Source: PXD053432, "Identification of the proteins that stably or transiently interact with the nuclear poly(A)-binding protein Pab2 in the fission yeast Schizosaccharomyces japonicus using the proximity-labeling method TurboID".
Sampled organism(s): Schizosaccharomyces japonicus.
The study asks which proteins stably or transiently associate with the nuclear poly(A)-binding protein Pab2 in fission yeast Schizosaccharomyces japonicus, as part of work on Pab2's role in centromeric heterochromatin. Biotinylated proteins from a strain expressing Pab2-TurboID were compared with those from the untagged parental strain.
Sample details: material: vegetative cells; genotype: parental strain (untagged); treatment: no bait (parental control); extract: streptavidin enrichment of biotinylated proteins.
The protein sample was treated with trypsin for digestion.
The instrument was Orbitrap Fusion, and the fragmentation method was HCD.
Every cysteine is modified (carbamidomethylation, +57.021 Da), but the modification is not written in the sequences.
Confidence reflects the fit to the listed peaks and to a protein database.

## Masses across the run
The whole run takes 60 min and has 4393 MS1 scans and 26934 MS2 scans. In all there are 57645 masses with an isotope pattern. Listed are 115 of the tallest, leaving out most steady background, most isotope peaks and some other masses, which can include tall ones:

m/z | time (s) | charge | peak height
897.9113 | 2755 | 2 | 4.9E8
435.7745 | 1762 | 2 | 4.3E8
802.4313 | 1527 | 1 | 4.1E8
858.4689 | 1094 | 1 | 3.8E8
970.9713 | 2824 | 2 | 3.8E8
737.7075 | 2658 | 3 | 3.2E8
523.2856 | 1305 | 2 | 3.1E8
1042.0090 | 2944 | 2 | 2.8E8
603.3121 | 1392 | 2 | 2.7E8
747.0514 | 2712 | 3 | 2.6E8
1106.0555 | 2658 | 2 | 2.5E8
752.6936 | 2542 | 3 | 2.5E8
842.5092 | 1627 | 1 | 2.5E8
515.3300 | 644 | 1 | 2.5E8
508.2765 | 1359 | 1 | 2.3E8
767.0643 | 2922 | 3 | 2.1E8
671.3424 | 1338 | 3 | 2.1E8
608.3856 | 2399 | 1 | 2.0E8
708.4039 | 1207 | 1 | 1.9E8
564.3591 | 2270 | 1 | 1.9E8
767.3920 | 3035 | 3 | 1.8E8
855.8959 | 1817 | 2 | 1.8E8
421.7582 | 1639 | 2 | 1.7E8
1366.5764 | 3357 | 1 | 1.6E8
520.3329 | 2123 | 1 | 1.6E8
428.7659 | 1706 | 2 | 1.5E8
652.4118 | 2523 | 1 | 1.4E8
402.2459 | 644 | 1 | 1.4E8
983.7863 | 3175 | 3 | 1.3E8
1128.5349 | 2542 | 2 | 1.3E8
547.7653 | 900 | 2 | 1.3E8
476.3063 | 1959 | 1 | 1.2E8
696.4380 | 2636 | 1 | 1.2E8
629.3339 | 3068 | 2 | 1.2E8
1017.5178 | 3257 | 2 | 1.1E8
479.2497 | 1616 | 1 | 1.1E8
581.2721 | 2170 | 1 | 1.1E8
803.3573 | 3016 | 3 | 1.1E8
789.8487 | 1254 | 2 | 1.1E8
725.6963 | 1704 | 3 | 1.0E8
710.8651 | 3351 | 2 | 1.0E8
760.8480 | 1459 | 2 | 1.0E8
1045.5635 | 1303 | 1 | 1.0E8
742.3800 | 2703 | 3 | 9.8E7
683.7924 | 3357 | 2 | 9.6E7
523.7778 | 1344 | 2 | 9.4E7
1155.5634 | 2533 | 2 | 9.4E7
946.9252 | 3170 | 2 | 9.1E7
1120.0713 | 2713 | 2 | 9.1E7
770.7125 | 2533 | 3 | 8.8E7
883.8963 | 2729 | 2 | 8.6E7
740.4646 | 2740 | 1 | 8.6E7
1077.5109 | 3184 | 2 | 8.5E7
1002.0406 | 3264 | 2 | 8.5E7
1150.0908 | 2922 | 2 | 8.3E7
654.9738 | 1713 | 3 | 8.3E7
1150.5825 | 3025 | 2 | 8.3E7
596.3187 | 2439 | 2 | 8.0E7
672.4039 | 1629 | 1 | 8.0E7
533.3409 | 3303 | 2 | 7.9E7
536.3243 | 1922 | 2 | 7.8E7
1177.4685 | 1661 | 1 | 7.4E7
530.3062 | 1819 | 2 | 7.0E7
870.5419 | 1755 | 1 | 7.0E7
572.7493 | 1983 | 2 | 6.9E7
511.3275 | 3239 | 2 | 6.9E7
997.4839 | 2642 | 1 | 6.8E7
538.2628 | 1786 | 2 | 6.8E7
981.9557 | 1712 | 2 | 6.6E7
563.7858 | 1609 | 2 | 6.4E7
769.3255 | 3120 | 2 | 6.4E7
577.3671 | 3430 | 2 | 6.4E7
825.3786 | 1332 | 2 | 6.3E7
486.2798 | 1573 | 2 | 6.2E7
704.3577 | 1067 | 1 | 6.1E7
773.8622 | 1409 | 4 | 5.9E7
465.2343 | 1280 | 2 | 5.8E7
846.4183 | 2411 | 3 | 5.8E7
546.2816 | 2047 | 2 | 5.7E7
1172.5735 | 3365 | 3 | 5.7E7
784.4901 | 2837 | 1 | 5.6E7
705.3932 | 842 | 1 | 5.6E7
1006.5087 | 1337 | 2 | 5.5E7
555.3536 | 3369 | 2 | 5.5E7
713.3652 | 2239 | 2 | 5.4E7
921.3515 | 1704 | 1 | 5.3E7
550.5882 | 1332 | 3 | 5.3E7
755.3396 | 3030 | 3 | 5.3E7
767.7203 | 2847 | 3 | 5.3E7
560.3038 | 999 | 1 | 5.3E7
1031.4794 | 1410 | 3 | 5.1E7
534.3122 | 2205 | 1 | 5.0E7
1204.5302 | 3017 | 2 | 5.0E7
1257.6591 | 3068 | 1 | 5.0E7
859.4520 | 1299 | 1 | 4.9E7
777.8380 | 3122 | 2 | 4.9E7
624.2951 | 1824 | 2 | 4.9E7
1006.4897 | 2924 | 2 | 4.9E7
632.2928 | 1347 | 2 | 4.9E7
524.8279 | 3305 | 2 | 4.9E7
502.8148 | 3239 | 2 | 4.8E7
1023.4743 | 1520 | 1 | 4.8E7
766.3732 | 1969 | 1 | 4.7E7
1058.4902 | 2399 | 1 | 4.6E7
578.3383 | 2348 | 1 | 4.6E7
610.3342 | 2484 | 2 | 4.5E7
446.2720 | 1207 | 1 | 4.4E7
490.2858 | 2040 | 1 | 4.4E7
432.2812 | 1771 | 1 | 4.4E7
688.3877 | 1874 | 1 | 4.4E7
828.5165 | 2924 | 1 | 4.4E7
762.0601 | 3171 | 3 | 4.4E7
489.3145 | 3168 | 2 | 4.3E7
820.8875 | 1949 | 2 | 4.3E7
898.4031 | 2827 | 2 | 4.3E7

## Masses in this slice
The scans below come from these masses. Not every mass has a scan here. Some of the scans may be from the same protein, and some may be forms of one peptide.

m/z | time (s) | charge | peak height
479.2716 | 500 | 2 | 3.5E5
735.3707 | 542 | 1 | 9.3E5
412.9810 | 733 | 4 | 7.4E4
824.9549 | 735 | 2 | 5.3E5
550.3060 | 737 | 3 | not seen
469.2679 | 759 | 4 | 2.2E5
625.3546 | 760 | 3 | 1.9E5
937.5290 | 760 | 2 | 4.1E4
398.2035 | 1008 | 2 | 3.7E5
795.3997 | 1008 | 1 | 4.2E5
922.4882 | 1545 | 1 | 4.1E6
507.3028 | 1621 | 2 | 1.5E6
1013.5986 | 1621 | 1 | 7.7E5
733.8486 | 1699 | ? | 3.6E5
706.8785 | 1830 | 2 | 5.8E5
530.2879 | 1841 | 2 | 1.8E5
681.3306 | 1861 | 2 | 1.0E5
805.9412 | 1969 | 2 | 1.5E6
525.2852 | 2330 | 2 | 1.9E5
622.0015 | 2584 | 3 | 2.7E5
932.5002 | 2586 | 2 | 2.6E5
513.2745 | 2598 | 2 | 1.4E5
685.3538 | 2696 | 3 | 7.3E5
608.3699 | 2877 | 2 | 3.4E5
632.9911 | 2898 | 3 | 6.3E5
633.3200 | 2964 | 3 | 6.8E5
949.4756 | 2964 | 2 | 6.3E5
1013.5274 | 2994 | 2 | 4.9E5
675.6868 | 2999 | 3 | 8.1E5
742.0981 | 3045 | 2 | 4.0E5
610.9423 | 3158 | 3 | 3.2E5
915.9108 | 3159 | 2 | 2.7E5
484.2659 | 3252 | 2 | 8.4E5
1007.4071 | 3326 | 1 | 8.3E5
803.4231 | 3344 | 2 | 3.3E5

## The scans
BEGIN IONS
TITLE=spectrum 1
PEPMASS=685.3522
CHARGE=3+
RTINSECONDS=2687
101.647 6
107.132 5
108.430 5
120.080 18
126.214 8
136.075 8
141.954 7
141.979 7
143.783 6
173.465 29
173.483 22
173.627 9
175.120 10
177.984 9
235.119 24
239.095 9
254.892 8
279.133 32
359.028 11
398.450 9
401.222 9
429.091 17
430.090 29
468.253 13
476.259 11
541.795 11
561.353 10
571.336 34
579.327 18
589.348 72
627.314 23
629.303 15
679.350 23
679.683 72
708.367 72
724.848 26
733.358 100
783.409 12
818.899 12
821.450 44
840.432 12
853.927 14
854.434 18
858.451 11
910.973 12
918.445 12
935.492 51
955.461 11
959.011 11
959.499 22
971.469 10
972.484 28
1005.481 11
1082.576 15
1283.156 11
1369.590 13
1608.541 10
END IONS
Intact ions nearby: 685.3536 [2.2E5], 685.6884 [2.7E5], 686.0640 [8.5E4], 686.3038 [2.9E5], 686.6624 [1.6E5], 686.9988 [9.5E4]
Peak labels:
y1	175.120
y4	579.327
y5	708.367
y6	821.450
y7	935.492
y7^2+	468.253
y8	1082.576
y8^2+	541.795
y10^2+	627.314
y12^2+	733.358
y15^2+	853.927
y17^2+	959.011
b2	235.119
b5	476.259
b6	589.348
b8^2+	401.222
b9	858.451
b10	972.484
y12-NH3^2+	724.848
b6-H2O	571.336
b8-H2O	783.409
b9-H2O	840.432
b10-NH3	955.461
a6	561.353
precursor-H2O^3+	679.350
precursor-NH3^3+	679.683
F immonium	120.080
y15^2+ 13C	854.434
Candidate: HPLAGLPN[+0.9840]GNFNIEEFKR
ID confidence: 98%
Alternative assignments: n/a
Source protein: Translation elongation factor EF-1 gamma subunit (SJAG_02017, B6JZH7)

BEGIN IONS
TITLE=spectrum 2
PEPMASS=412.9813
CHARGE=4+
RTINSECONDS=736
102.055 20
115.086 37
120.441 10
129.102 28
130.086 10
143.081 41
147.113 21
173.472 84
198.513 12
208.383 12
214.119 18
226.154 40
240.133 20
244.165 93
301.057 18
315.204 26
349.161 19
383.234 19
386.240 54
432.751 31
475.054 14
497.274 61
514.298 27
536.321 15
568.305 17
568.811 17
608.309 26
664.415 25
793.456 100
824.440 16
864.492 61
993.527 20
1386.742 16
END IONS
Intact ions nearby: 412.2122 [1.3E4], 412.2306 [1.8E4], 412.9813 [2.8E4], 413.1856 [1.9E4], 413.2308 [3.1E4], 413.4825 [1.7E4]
Peak labels:
y1	147.113
y2	244.165
y3	315.204
y4	386.240
y5	514.298
b2	143.081
b3	214.119
b6	568.305
b8	793.456
b9	864.492
b9^2+	432.751
y1-H2O	129.102
y1-NH3	130.086
y2-H2O	226.154
y5-NH3	497.274
a2	115.086
PAA internal	240.133
PKPAAA internal	536.321
E immonium	102.055
Candidate: AAAEKPKPAAAEQAAPK
ID confidence: 99%
Alternative assignments: n/a
Source protein: Translation elongation factor EF-1 gamma subunit (SJAG_02017, B6JZH7)

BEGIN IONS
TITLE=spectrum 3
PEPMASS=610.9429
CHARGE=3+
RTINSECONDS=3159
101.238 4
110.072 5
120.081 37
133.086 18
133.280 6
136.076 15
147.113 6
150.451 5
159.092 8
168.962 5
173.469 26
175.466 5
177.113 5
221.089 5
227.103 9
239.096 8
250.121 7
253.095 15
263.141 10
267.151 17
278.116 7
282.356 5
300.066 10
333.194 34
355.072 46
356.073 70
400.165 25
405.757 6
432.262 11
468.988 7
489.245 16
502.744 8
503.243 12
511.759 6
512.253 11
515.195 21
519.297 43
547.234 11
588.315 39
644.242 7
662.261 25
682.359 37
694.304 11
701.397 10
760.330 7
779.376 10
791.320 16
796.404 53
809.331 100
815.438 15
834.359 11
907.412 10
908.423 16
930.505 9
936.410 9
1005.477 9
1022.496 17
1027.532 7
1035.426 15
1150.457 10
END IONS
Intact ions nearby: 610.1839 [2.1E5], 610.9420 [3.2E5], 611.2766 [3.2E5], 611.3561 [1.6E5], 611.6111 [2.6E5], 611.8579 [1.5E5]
Peak labels:
y1	147.113
y2	333.194
y3	432.262
y4	519.297
y5	682.359
y6	796.404
y8	1022.496
y8^2+	511.759
b4	547.234
b5	694.304
b6	809.331
b8	1035.426
y6-NH3	779.376
y7-NH3	908.423
y8-NH3	1005.477
y8-H2O^2+	502.744
y8-NH3^2+	503.243
y12-NH3^2+	760.330
b6-H2O	791.320
b13-NH3^2+	834.359
a2	267.151
PE internal	227.103
NY-CO internal	250.121
DH internal	253.095
NY internal	278.116
FDH internal	400.165
DHFD internal	515.195
H immonium	110.072
F immonium	120.081
Y immonium	136.076
W immonium	159.092
Candidate: FFDHFDPENYSVWK
ID confidence: 99%
Alternative assignments: n/a
Source protein: Translation elongation factor EF-1 gamma subunit (SJAG_02017, B6JZH7)

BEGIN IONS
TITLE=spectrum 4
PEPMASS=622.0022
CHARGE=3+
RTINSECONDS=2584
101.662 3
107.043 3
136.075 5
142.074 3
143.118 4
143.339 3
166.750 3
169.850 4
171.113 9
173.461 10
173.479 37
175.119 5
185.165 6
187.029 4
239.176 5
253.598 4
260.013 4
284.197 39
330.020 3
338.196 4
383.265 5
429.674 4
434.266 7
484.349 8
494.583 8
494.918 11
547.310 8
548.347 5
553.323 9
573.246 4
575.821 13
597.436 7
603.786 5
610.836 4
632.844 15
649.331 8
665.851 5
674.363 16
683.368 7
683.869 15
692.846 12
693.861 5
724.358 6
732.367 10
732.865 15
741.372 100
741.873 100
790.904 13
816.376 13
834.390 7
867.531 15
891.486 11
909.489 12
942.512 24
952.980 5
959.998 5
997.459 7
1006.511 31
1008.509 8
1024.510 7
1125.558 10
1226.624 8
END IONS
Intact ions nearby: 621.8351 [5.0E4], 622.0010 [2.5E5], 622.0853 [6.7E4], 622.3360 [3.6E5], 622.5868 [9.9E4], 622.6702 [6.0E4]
Peak labels:
y1	175.119
y4	553.323
y7	909.489
y8	1024.510
y9	1125.558
y10	1226.624
y11^2+	649.331
y12^2+	692.846
y13^2+	741.372
y14^2+	790.904
b2	171.113
b3	284.197
b4	383.265
y7-H2O	891.486
y8-H2O	1006.511
y13-H2O^2+	732.367
y13-NH3^2+	732.865
a2	143.118
y13^2+ 13C	741.873
Candidate: GLLVPSATTDNELQHLR
ID confidence: 99%
Alternative assignments: n/a
Source protein: Eukaryotic translation initiation factor 6 (tif6, B6K330)

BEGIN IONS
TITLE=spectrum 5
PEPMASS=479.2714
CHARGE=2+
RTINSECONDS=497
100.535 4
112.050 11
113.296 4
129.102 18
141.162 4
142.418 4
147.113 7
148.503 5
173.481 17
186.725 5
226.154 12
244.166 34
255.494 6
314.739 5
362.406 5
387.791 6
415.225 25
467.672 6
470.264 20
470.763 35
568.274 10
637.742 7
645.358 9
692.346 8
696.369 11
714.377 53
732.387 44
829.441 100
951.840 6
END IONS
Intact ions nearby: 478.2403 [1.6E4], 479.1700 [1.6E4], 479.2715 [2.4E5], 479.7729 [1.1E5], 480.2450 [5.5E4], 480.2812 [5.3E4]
Peak labels:
y1	147.113
y2	244.166
y7	645.358
y8	732.387
y9	829.441
y9^2+	415.225
b2	226.154
b8	714.377
y1-H2O	129.102
b8-H2O	696.369
precursor-H2O^2+	470.264
precursor-NH3^2+	470.763
Candidate: KPSATSAAPK
ID confidence: 99%
Alternative assignments: n/a
Source protein: DNA-directed RNA polymerase I complex subunit Rpa34 (rpa34, B6K4B4)

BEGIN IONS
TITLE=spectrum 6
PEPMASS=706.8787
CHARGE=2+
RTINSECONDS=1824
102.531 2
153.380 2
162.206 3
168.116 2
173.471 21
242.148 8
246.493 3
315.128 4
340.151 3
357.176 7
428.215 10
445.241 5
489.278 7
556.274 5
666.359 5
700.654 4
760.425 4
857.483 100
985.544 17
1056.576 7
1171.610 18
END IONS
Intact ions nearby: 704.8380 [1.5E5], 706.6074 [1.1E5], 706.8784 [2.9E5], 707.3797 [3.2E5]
Peak labels:
y4	489.278
y7	760.425
y8	857.483
y9	985.544
y10	1056.576
y11	1171.610
b2	242.148
b3	357.176
b4	428.215
b5	556.274
b3-NH3	340.151
QDA internal	315.128
Candidate: LQDAQPSAIISNR
ID confidence: 99%
Alternative assignments: n/a
Source protein: Eukaryotic translation initiation factor 6 (tif6, B6K330)

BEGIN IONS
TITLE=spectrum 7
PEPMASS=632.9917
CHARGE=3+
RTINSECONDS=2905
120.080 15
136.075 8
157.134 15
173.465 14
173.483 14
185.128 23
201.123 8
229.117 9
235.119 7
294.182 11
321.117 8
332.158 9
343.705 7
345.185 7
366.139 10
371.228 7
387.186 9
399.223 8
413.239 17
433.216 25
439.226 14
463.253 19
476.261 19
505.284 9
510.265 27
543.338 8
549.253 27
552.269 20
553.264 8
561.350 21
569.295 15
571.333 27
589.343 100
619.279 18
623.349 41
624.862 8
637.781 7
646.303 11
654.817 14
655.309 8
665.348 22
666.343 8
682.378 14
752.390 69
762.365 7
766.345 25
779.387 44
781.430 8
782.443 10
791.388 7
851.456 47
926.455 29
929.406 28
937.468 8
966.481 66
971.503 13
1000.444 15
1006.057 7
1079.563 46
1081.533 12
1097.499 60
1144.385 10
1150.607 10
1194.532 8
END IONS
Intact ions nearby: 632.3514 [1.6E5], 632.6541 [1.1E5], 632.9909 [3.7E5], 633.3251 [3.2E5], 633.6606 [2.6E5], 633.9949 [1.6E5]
Compared with scan 1, this peptide measures about 157.08 Da lighter. Recurring here: scan 1's b2, b5 and b6. Shifted by that mass, divided by the ion's charge: that scan's y12^2+ to 654.817 (y11^2+ here).
Peak labels:
y2	294.182
y4	552.269
y5	665.348
y6	779.387
y7	926.455
y11^2+	654.817
b2	235.119
b5	476.261
b6	589.343
b7^2+	343.705
b10	971.503
y6-NH3	762.365
y10-NH3	1194.532
y11-NH3^2+	646.303
b6-H2O	571.333
b8-H2O	782.443
a6	561.350
F immonium	120.080
Candidate: HPLAGLPNGNFNIEEFK
ID confidence: 99%
Alternative assignments: n/a
Source protein: Translation elongation factor EF-1 gamma subunit (SJAG_02017, B6JZH7)

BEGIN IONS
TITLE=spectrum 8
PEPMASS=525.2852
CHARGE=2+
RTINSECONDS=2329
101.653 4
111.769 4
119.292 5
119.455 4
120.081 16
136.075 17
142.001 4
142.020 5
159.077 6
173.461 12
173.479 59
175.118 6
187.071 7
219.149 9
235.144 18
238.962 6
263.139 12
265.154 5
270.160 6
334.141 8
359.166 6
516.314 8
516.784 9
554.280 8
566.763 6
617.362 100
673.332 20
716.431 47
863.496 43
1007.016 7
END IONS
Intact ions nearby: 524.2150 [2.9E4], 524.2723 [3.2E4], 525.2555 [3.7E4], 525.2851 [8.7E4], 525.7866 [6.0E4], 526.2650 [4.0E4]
Peak labels:
y1	175.118
y4	516.314
y5	617.362
y6	716.431
y7	863.496
b2	187.071
b3	334.141
a2	159.077
F immonium	120.081
Candidate: GEFVTEVIR
ID confidence: 99%
Alternative assignments: n/a
Source protein: Adenylyl cyclase-associated protein (cap1, B6JYT5)

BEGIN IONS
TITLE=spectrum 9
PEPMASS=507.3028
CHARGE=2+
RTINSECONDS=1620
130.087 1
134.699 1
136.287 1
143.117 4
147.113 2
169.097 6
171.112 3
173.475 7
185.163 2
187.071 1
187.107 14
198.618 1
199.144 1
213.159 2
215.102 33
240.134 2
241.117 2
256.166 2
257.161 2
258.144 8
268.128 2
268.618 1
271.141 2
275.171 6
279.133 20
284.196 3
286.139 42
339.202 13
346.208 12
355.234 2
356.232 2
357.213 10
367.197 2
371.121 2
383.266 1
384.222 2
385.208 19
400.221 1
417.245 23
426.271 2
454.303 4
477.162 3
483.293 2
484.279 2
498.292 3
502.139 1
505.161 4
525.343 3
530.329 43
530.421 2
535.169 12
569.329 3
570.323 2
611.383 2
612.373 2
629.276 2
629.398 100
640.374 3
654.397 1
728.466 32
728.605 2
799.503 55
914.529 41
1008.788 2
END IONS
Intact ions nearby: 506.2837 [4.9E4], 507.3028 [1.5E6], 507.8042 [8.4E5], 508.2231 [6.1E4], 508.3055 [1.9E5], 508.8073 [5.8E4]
Peak labels:
y1	147.113
y2	275.171
y3	346.208
y4	417.245
y5	530.329
y6	629.398
y7	728.466
y8	799.503
y9	914.529
b2	215.102
b3	286.139
b4	385.208
b5	484.279
y1-NH3	130.087
y2-H2O	257.161
y4-NH3	400.221
y6-NH3	612.373
b3-H2O	268.128
b4-H2O	367.197
a2	187.107
a3	258.144
a4	357.213
AV-CO internal	143.117
AV internal	171.112
VL-CO internal	185.163
DA internal	187.071
VV internal	199.144
VL internal	213.159
LAA internal	256.166
AAQ internal	271.141
VLA internal	284.196
VLAA internal	355.234
AVVL internal	383.266
LAAQ internal	384.222
Candidate: VDAVVLAAQK
ID confidence: 99%
Alternative assignments: n/a
Source protein: Translation elongation factor EF-1 gamma subunit (SJAG_02017, B6JZH7)

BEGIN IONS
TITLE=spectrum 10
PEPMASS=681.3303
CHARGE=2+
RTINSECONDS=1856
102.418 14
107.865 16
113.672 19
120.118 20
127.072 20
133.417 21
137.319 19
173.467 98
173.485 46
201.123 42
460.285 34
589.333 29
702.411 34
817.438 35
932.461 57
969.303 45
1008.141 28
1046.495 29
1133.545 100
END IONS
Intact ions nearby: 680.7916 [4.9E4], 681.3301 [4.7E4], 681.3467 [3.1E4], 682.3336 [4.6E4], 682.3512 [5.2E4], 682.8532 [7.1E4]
Peak labels:
y4	460.285
y5	589.333
y6	702.411
y7	817.438
y8	932.461
y9	1046.495
y10	1133.545
a2	201.123
Candidate: VESNDDLETAIR
ID confidence: 99%
Alternative assignments: n/a
Source protein: CCT-theta (cct8, B6JVN2)

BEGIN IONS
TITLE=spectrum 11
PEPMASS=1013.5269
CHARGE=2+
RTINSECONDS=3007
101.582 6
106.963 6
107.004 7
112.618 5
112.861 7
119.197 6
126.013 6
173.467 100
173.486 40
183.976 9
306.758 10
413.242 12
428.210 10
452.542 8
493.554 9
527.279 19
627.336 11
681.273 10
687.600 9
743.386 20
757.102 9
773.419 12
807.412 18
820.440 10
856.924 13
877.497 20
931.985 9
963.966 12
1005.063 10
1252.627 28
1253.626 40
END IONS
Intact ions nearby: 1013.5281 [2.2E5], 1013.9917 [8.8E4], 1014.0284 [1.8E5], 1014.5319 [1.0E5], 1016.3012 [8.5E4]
Peak labels:
y7	743.386
y11	1252.627
b4	413.242
b5	527.279
b7	773.419
y11 13C	1253.626
Candidate: VDVVNVFPHQFPEDIAAK as its M+1 isotope
ID confidence: 60%
Alternative assignments: something unlisted - 40%
Source protein: Translation elongation factor EF-1 gamma subunit (SJAG_02017, B6JZH7), if the peptide is right

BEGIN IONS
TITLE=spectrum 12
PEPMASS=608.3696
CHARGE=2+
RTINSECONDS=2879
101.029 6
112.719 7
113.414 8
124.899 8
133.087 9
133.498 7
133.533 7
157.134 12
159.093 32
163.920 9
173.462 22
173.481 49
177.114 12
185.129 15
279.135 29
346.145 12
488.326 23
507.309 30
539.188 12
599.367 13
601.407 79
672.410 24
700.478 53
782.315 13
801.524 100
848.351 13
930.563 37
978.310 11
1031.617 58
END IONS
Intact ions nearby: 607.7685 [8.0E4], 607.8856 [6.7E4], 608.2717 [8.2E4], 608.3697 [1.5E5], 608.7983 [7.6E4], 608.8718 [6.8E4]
Peak labels:
y4	488.326
y5	601.407
y6	700.478
y7	801.524
y8	930.563
y9	1031.617
b2	185.129
y9-H2O^2+	507.309
a2	157.134
precursor-H2O^2+	599.367
Candidate: LATETVLTVLR
ID confidence: 99%
Alternative assignments: n/a
Source protein: CCT-theta (cct8, B6JVN2)

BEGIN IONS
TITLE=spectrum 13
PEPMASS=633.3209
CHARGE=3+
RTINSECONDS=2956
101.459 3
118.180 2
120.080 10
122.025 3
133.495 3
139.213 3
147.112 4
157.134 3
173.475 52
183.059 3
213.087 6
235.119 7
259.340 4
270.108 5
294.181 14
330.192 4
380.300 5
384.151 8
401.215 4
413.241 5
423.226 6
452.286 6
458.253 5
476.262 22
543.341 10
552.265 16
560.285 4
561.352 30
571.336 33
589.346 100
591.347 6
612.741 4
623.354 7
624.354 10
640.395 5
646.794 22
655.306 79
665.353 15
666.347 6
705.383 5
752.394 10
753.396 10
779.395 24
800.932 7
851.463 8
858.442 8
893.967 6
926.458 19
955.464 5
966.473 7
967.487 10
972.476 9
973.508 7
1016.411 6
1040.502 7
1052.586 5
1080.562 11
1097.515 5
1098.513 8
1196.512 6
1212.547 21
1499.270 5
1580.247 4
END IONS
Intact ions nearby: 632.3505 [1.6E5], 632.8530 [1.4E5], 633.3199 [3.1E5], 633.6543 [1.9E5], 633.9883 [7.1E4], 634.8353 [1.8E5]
Compared with scan 7, the neutral mass is about 0.99 Da heavier. The peaks in common include that scan's b2, b5, b6, y2, y4, y5, y6 and y7. Moved by the same mass, divided by the ion's charge: scan 7's b10 to 972.476, y11^2+ to 655.306.
Peak labels:
y1	147.112
y2	294.181
y3	423.226
y4	552.265
y5	665.353
y6	779.395
y7	926.458
y8	1040.502
y9	1097.515
y10	1212.547
y11^2+	655.306
b2	235.119
b5	476.262
b6	589.346
b8^2+	401.215
b9	858.442
b10	972.476
b11^2+	560.285
y11-NH3^2+	646.794
b3-H2O	330.192
b5-H2O	458.253
b6-H2O	571.336
b10-NH3	955.464
a6	561.352
PN[+0.9840] internal	213.087
PN[+0.9840]G internal	270.108
PN[+0.9840]GN internal	384.151
PLAGL internal	452.286
F immonium	120.080
Candidate: HPLAGLPN[+0.9840]GNFNIEEFK
ID confidence: 98%
Alternative assignments: n/a
Source protein: Translation elongation factor EF-1 gamma subunit (SJAG_02017, B6JZH7)

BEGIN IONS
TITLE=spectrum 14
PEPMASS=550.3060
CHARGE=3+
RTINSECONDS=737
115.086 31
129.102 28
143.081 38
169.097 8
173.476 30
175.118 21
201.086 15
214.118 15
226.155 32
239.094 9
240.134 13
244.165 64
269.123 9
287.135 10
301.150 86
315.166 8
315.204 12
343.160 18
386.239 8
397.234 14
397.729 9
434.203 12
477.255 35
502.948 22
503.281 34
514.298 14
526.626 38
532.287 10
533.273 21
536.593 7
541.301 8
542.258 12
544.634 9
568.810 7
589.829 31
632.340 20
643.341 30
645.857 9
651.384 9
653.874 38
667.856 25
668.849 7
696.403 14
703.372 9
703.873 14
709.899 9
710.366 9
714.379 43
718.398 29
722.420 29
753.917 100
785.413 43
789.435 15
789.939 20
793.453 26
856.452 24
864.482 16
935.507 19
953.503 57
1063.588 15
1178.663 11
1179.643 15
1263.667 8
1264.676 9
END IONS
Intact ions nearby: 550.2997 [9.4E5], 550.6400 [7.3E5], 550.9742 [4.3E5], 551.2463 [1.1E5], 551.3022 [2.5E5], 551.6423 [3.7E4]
The same neutral mass as scan 2, at another charge and at about the same time. Recurring here: scan 2's b2, b3, b8, y2, y3, y4 and y5.
Peak labels:
y2	244.165
y3	315.204
y4	386.239
y5	514.298
y6	643.341
y7	714.379
y8	785.413
y9	856.452
y10	953.503
y10^2+	477.255
y11^2+	541.301
y12^2+	589.829
y13^2+	653.874
y14^2+	718.398
y15^2+	753.917
y15^3+	502.948
y16^2+	789.435
y16^3+	526.626
b2	143.081
b3	214.118
b4	343.160
b7	696.403
b8	793.453
b8^2+	397.234
b13	1263.667
b13^2+	632.340
b14^2+	667.856
b15^2+	703.372
y1-H2O	129.102
y2-H2O	226.155
y11-H2O	1063.588
a2	115.086
a4	315.166
precursor-NH3^3+	544.634
PA internal	169.097
AE internal	201.086
PAA internal	240.134
y15^3+ 13C	503.281
b15^2+ 13C	703.873
y16^2+ 13C	789.939
b13 13C	1264.676
Candidate: AAAEKPKPAAAEQAAPK
ID confidence: 99%
Alternative assignments: n/a
Source protein: Translation elongation factor EF-1 gamma subunit (SJAG_02017, B6JZH7)

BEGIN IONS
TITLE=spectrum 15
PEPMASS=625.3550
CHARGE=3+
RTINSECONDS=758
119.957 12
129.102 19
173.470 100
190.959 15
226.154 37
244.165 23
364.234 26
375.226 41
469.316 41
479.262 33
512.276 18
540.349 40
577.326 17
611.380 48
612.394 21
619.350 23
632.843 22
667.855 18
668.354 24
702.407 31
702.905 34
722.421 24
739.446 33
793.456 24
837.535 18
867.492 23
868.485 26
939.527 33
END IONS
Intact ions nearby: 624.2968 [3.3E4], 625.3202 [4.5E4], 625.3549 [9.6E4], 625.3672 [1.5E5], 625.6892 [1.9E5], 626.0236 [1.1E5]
Against scan 14, the neutral mass is about 225.15 Da heavier. The peaks in common include scan 14's b8, b14^2+ and y2. Shifted by that mass: that scan's y3 to 540.349 (y5 here), y4 to 611.380 (y6 here), y5 to 739.446 (y7 here), y6 to 868.485 (y8 here), y7 to 939.527 (y9 here).
Peak labels:
y2	244.165
y4	469.316
y5	540.349
y6	611.380
y7	739.446
y8	868.485
y9	939.527
y14^2+	702.407
b8	793.456
b14^2+	667.855
y1-H2O	129.102
y2-H2O	226.154
y7-NH3	722.421
precursor-H2O^3+	619.350
b14^2+ 13C	668.354
y14^2+ 13C	702.905
Candidate: AAAEKPKPAAAEQAAPKPK
ID confidence: 99%
Alternative assignments: n/a
Source protein: Translation elongation factor EF-1 gamma subunit (SJAG_02017, B6JZH7)

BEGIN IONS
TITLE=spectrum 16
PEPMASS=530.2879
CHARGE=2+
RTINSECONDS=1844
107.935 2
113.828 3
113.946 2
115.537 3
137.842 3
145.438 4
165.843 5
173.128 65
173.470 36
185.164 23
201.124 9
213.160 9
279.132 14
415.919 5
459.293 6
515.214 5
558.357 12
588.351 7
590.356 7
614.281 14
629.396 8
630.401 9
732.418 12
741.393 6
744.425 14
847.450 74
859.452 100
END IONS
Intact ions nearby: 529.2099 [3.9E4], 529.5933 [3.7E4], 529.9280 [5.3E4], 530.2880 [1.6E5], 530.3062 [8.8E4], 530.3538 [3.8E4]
Peak labels:
y4	459.293
y5	558.357
y6	629.396
y7	744.425
y8	859.452
b2	201.124
a2	173.128
Candidate: SIDDAVNVVK
ID confidence: 99%
Alternative assignments: n/a
Source protein: CCT-theta (cct8, B6JVN2)

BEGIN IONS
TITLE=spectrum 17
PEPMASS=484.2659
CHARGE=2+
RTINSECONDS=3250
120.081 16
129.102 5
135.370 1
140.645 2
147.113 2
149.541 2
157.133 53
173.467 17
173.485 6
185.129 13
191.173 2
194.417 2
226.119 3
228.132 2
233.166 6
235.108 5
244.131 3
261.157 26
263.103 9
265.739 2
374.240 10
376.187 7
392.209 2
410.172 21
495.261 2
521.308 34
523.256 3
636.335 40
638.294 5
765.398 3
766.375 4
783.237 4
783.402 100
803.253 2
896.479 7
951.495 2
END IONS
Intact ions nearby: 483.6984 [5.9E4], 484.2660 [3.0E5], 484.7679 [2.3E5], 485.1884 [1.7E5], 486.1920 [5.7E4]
Peak labels:
y1	147.113
y2	261.157
y3	374.240
y4	521.308
y5	636.335
y6	783.402
y6^2+	392.209
b2	185.129
y1-H2O	129.102
y2-NH3	244.131
y6-H2O	765.398
y6-NH3	766.375
a2	157.133
FD-CO internal	235.108
FD internal	263.103
LFD internal	376.187
FDF internal	410.172
LFDF internal	523.256
F immonium	120.081
Candidate: ALFDFLNK
ID confidence: 99%
Alternative assignments: n/a
Source protein: Translation elongation factor EF-1 gamma subunit (SJAG_02017, B6JZH7)

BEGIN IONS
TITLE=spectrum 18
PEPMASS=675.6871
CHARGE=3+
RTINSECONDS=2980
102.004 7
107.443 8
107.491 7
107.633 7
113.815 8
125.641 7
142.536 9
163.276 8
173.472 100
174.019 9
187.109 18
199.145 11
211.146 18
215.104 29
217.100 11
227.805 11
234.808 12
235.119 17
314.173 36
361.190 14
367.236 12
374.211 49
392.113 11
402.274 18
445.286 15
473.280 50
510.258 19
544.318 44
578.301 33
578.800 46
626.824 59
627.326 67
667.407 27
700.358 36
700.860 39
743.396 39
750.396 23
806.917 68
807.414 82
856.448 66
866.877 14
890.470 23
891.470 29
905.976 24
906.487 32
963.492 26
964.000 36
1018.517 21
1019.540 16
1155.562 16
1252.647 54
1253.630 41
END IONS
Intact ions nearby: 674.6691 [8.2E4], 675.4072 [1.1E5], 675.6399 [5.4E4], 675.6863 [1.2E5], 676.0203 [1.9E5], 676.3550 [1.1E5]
Peak labels:
y4	402.274
y7	743.396
y8	890.470
y9	1018.517
y10^2+	578.301
y11	1252.647
y11^2+	626.824
y12^2+	700.358
y14^2+	806.917
y15^2+	856.448
y16^2+	905.976
y17^2+	963.492
b2	215.104
b3	314.173
b5-NH3	510.258
a2	187.109
NVF internal	361.190
y10^2+ 13C	578.800
y11^2+ 13C	627.326
y12^2+ 13C	700.860
y14^2+ 13C	807.414
y17^2+ 13C	964.000
Candidate: VDVVNVFPHQFPEDIAAK
ID confidence: 99%
Alternative assignments: n/a
Source protein: Translation elongation factor EF-1 gamma subunit (SJAG_02017, B6JZH7)

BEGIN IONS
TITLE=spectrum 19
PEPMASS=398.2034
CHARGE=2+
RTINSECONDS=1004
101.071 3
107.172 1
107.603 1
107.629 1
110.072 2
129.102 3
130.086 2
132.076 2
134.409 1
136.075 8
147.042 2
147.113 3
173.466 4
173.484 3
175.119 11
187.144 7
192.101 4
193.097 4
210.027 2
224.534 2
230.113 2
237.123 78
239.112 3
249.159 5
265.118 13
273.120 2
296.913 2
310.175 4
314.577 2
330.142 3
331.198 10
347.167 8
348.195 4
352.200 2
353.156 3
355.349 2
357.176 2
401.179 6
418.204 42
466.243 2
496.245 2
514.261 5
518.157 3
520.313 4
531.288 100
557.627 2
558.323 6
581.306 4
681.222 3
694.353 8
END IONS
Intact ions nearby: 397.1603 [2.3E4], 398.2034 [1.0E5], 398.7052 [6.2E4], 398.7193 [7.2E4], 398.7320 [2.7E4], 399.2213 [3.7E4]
Peak labels:
y1	175.119
y3	347.167
y4	418.204
y5	531.288
y6	694.353
b2	265.118
y2-NH3	273.120
y3-NH3	330.142
y4-NH3	401.179
y5-NH3	514.261
a2	237.123
LAGD internal	357.176
Y immonium	136.075
Candidate: TYLAGDR
ID confidence: 99%
Alternative assignments: n/a
Source protein: Translation elongation factor EF-1 gamma subunit (SJAG_02017, B6JZH7)

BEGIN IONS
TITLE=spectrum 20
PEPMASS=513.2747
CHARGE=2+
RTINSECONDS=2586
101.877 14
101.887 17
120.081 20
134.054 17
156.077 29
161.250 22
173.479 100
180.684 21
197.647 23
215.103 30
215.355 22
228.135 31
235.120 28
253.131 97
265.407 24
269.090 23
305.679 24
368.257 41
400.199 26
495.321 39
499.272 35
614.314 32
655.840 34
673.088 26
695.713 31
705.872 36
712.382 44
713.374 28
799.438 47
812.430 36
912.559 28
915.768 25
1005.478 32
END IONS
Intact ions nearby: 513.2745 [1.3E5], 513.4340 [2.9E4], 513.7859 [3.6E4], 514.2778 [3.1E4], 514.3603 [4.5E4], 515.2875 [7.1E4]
Peak labels:
y1	156.077
y2	253.131
y3	400.199
y4	499.272
y6	712.382
b2	215.103
y2-H2O	235.120
F immonium	120.081
Candidate: VDVVNVFPH
ID confidence: 99%
Alternative assignments: n/a
Source protein: Translation elongation factor EF-1 gamma subunit (SJAG_02017, B6JZH7)

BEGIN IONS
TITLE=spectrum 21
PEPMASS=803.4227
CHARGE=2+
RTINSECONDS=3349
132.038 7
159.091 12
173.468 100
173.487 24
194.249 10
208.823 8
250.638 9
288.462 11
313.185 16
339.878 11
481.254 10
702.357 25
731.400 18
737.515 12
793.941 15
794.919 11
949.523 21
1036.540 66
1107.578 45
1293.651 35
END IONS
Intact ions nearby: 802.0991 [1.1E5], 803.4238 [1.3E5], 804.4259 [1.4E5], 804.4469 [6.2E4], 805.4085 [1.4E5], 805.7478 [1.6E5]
Peak labels:
y6	731.400
y9	1036.540
y10	1107.578
y11	1293.651
b3	313.185
y12-H2O^2+	702.357
b4-H2O	481.254
precursor-NH3^2+	794.919
W immonium	159.091
Candidate: ALQWASFANSELIR
ID confidence: 90%
Alternative assignments: n/a
Source protein: Translation elongation factor EF-1 gamma subunit (SJAG_02017, B6JZH7)

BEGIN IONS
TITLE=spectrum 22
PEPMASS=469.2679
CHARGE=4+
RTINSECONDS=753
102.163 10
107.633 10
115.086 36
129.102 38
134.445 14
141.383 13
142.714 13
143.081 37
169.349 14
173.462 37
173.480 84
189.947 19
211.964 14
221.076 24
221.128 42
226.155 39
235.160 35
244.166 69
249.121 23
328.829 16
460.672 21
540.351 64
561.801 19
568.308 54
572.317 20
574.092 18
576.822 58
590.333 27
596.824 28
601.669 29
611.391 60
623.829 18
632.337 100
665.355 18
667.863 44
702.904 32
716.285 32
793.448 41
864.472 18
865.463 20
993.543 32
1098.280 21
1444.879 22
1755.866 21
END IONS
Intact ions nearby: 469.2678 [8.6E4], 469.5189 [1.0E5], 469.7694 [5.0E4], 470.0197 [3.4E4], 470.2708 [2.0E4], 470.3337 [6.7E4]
Same neutral mass as scan 15, in a different charge state and at about the same time. The peaks in common include that scan's b8, b14^2+, y2, y5 and y6.
Peak labels:
y2	244.166
y4^2+	235.160
y5	540.351
y6	611.391
y18^3+	601.669
b2	143.081
b6	568.308
b8	793.448
b13^2+	632.337
b14^2+	667.863
b18^2+	864.472
y1-H2O	129.102
y2-H2O	226.155
y10-NH3	993.543
b13-NH3^2+	623.829
a2	115.086
Candidate: AAAEKPKPAAAEQAAPKPK
ID confidence: 99%
Alternative assignments: n/a
Source protein: Translation elongation factor EF-1 gamma subunit (SJAG_02017, B6JZH7)

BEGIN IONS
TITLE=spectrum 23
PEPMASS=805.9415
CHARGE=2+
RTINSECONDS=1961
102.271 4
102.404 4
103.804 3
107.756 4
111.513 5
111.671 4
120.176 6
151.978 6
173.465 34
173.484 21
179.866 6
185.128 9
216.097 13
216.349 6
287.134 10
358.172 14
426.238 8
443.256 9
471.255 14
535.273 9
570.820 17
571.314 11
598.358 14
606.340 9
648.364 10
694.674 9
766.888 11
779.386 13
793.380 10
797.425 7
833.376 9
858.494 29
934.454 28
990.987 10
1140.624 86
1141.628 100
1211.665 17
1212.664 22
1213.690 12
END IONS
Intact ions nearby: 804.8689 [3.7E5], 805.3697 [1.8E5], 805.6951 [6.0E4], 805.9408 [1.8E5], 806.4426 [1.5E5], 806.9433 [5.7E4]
Peak labels:
y5	535.273
y6	648.364
y8	858.494
y11	1140.624
y11^2+	570.820
y12	1211.665
y12^2+	606.340
b2	185.128
b5	471.255
precursor-NH3^2+	797.425
ASQ internal	287.134
ASQA internal	358.172
y11 13C	1141.628
y12 13C	1212.664
Candidate: LASQAPNAPILGTTEK
ID confidence: 90%
Alternative assignments: n/a
Source protein: Translation elongation factor EF-1 gamma subunit (SJAG_02017, B6JZH7)

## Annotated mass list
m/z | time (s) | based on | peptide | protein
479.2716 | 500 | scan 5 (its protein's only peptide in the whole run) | KPSATSAAPK | rpa34 (rests on one peptide)
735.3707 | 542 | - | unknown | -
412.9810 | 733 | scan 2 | AAAEKPKPAAAEQAAPK | Translation elongation factor EF-1 gamma subunit (B6JZH7)
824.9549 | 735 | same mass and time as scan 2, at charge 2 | AAAEKPKPAAAEQAAPK | Translation elongation factor EF-1 gamma subunit (B6JZH7)
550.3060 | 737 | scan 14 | AAAEKPKPAAAEQAAPK | Translation elongation factor EF-1 gamma subunit (B6JZH7)
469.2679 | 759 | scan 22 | AAAEKPKPAAAEQAAPKPK | Translation elongation factor EF-1 gamma subunit (B6JZH7)
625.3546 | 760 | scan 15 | AAAEKPKPAAAEQAAPKPK | Translation elongation factor EF-1 gamma subunit (B6JZH7)
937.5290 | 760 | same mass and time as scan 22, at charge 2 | AAAEKPKPAAAEQAAPKPK | Translation elongation factor EF-1 gamma subunit (B6JZH7)
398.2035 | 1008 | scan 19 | TYLAGDR | Translation elongation factor EF-1 gamma subunit (B6JZH7)
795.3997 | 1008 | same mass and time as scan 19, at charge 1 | TYLAGDR | Translation elongation factor EF-1 gamma subunit (B6JZH7)
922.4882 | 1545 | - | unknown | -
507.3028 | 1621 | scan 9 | VDAVVLAAQK | Translation elongation factor EF-1 gamma subunit (B6JZH7)
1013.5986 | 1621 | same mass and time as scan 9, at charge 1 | VDAVVLAAQK | Translation elongation factor EF-1 gamma subunit (B6JZH7)
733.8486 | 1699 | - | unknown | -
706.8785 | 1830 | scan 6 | LQDAQPSAIISNR | tif6
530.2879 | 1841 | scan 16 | SIDDAVNVVK | cct8
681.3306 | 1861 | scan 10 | VESNDDLETAIR | cct8
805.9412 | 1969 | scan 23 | LASQAPNAPILGTTEK | Translation elongation factor EF-1 gamma subunit (B6JZH7)
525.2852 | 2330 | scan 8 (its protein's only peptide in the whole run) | GEFVTEVIR | cap1 (rests on one peptide)
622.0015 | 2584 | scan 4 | GLLVPSATTDNELQHLR | tif6
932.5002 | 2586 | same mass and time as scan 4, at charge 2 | GLLVPSATTDNELQHLR | tif6
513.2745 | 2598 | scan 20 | VDVVNVFPH | Translation elongation factor EF-1 gamma subunit (B6JZH7)
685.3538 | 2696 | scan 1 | HPLAGLPN[+0.9840]GNFNIEEFKR | Translation elongation factor EF-1 gamma subunit (B6JZH7)
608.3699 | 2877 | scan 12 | LATETVLTVLR | cct8
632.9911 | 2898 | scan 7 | HPLAGLPNGNFNIEEFK | Translation elongation factor EF-1 gamma subunit (B6JZH7)
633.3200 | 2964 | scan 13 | HPLAGLPN[+0.9840]GNFNIEEFK | Translation elongation factor EF-1 gamma subunit (B6JZH7)
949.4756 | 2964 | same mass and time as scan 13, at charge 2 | HPLAGLPN[+0.9840]GNFNIEEFK | Translation elongation factor EF-1 gamma subunit (B6JZH7)
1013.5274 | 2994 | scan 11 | VDVVNVFPHQFPEDIAAK as its M+1 isotope (uncertain) | Translation elongation factor EF-1 gamma subunit (B6JZH7), if the peptide is right
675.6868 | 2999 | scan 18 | VDVVNVFPHQFPEDIAAK | Translation elongation factor EF-1 gamma subunit (B6JZH7)
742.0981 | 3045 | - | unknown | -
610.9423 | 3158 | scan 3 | FFDHFDPENYSVWK | Translation elongation factor EF-1 gamma subunit (B6JZH7)
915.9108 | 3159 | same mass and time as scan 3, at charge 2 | FFDHFDPENYSVWK | Translation elongation factor EF-1 gamma subunit (B6JZH7)
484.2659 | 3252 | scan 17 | ALFDFLNK | Translation elongation factor EF-1 gamma subunit (B6JZH7)
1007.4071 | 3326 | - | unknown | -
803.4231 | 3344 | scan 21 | ALQWASFANSELIR | Translation elongation factor EF-1 gamma subunit (B6JZH7)

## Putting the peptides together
- Scans 1, 2, 3, 7, 9, 13, 14, 15, 17, 18, 19, 20, 21, 22 and 23: 12 peptides of Translation elongation factor EF-1 gamma subunit (SJAG_02017, B6JZH7). These scans cover residues 15-24, 29-46, 73-88, 93-106, 135-142, 148-154, 231-267 and 282-295 of its 406 residues. Scan 11 may belong here too.
- Scans 4 and 6: 2 peptides of Eukaryotic translation initiation factor 6 (tif6, B6K330). These scans cover residues 69-85 and 224-236 of its 244 residues.
- Scans 10, 12 and 16: 3 peptides of CCT-theta (cct8, B6JVN2). These scans cover residues 153-164, 391-400 and 511-521 of its 546 residues.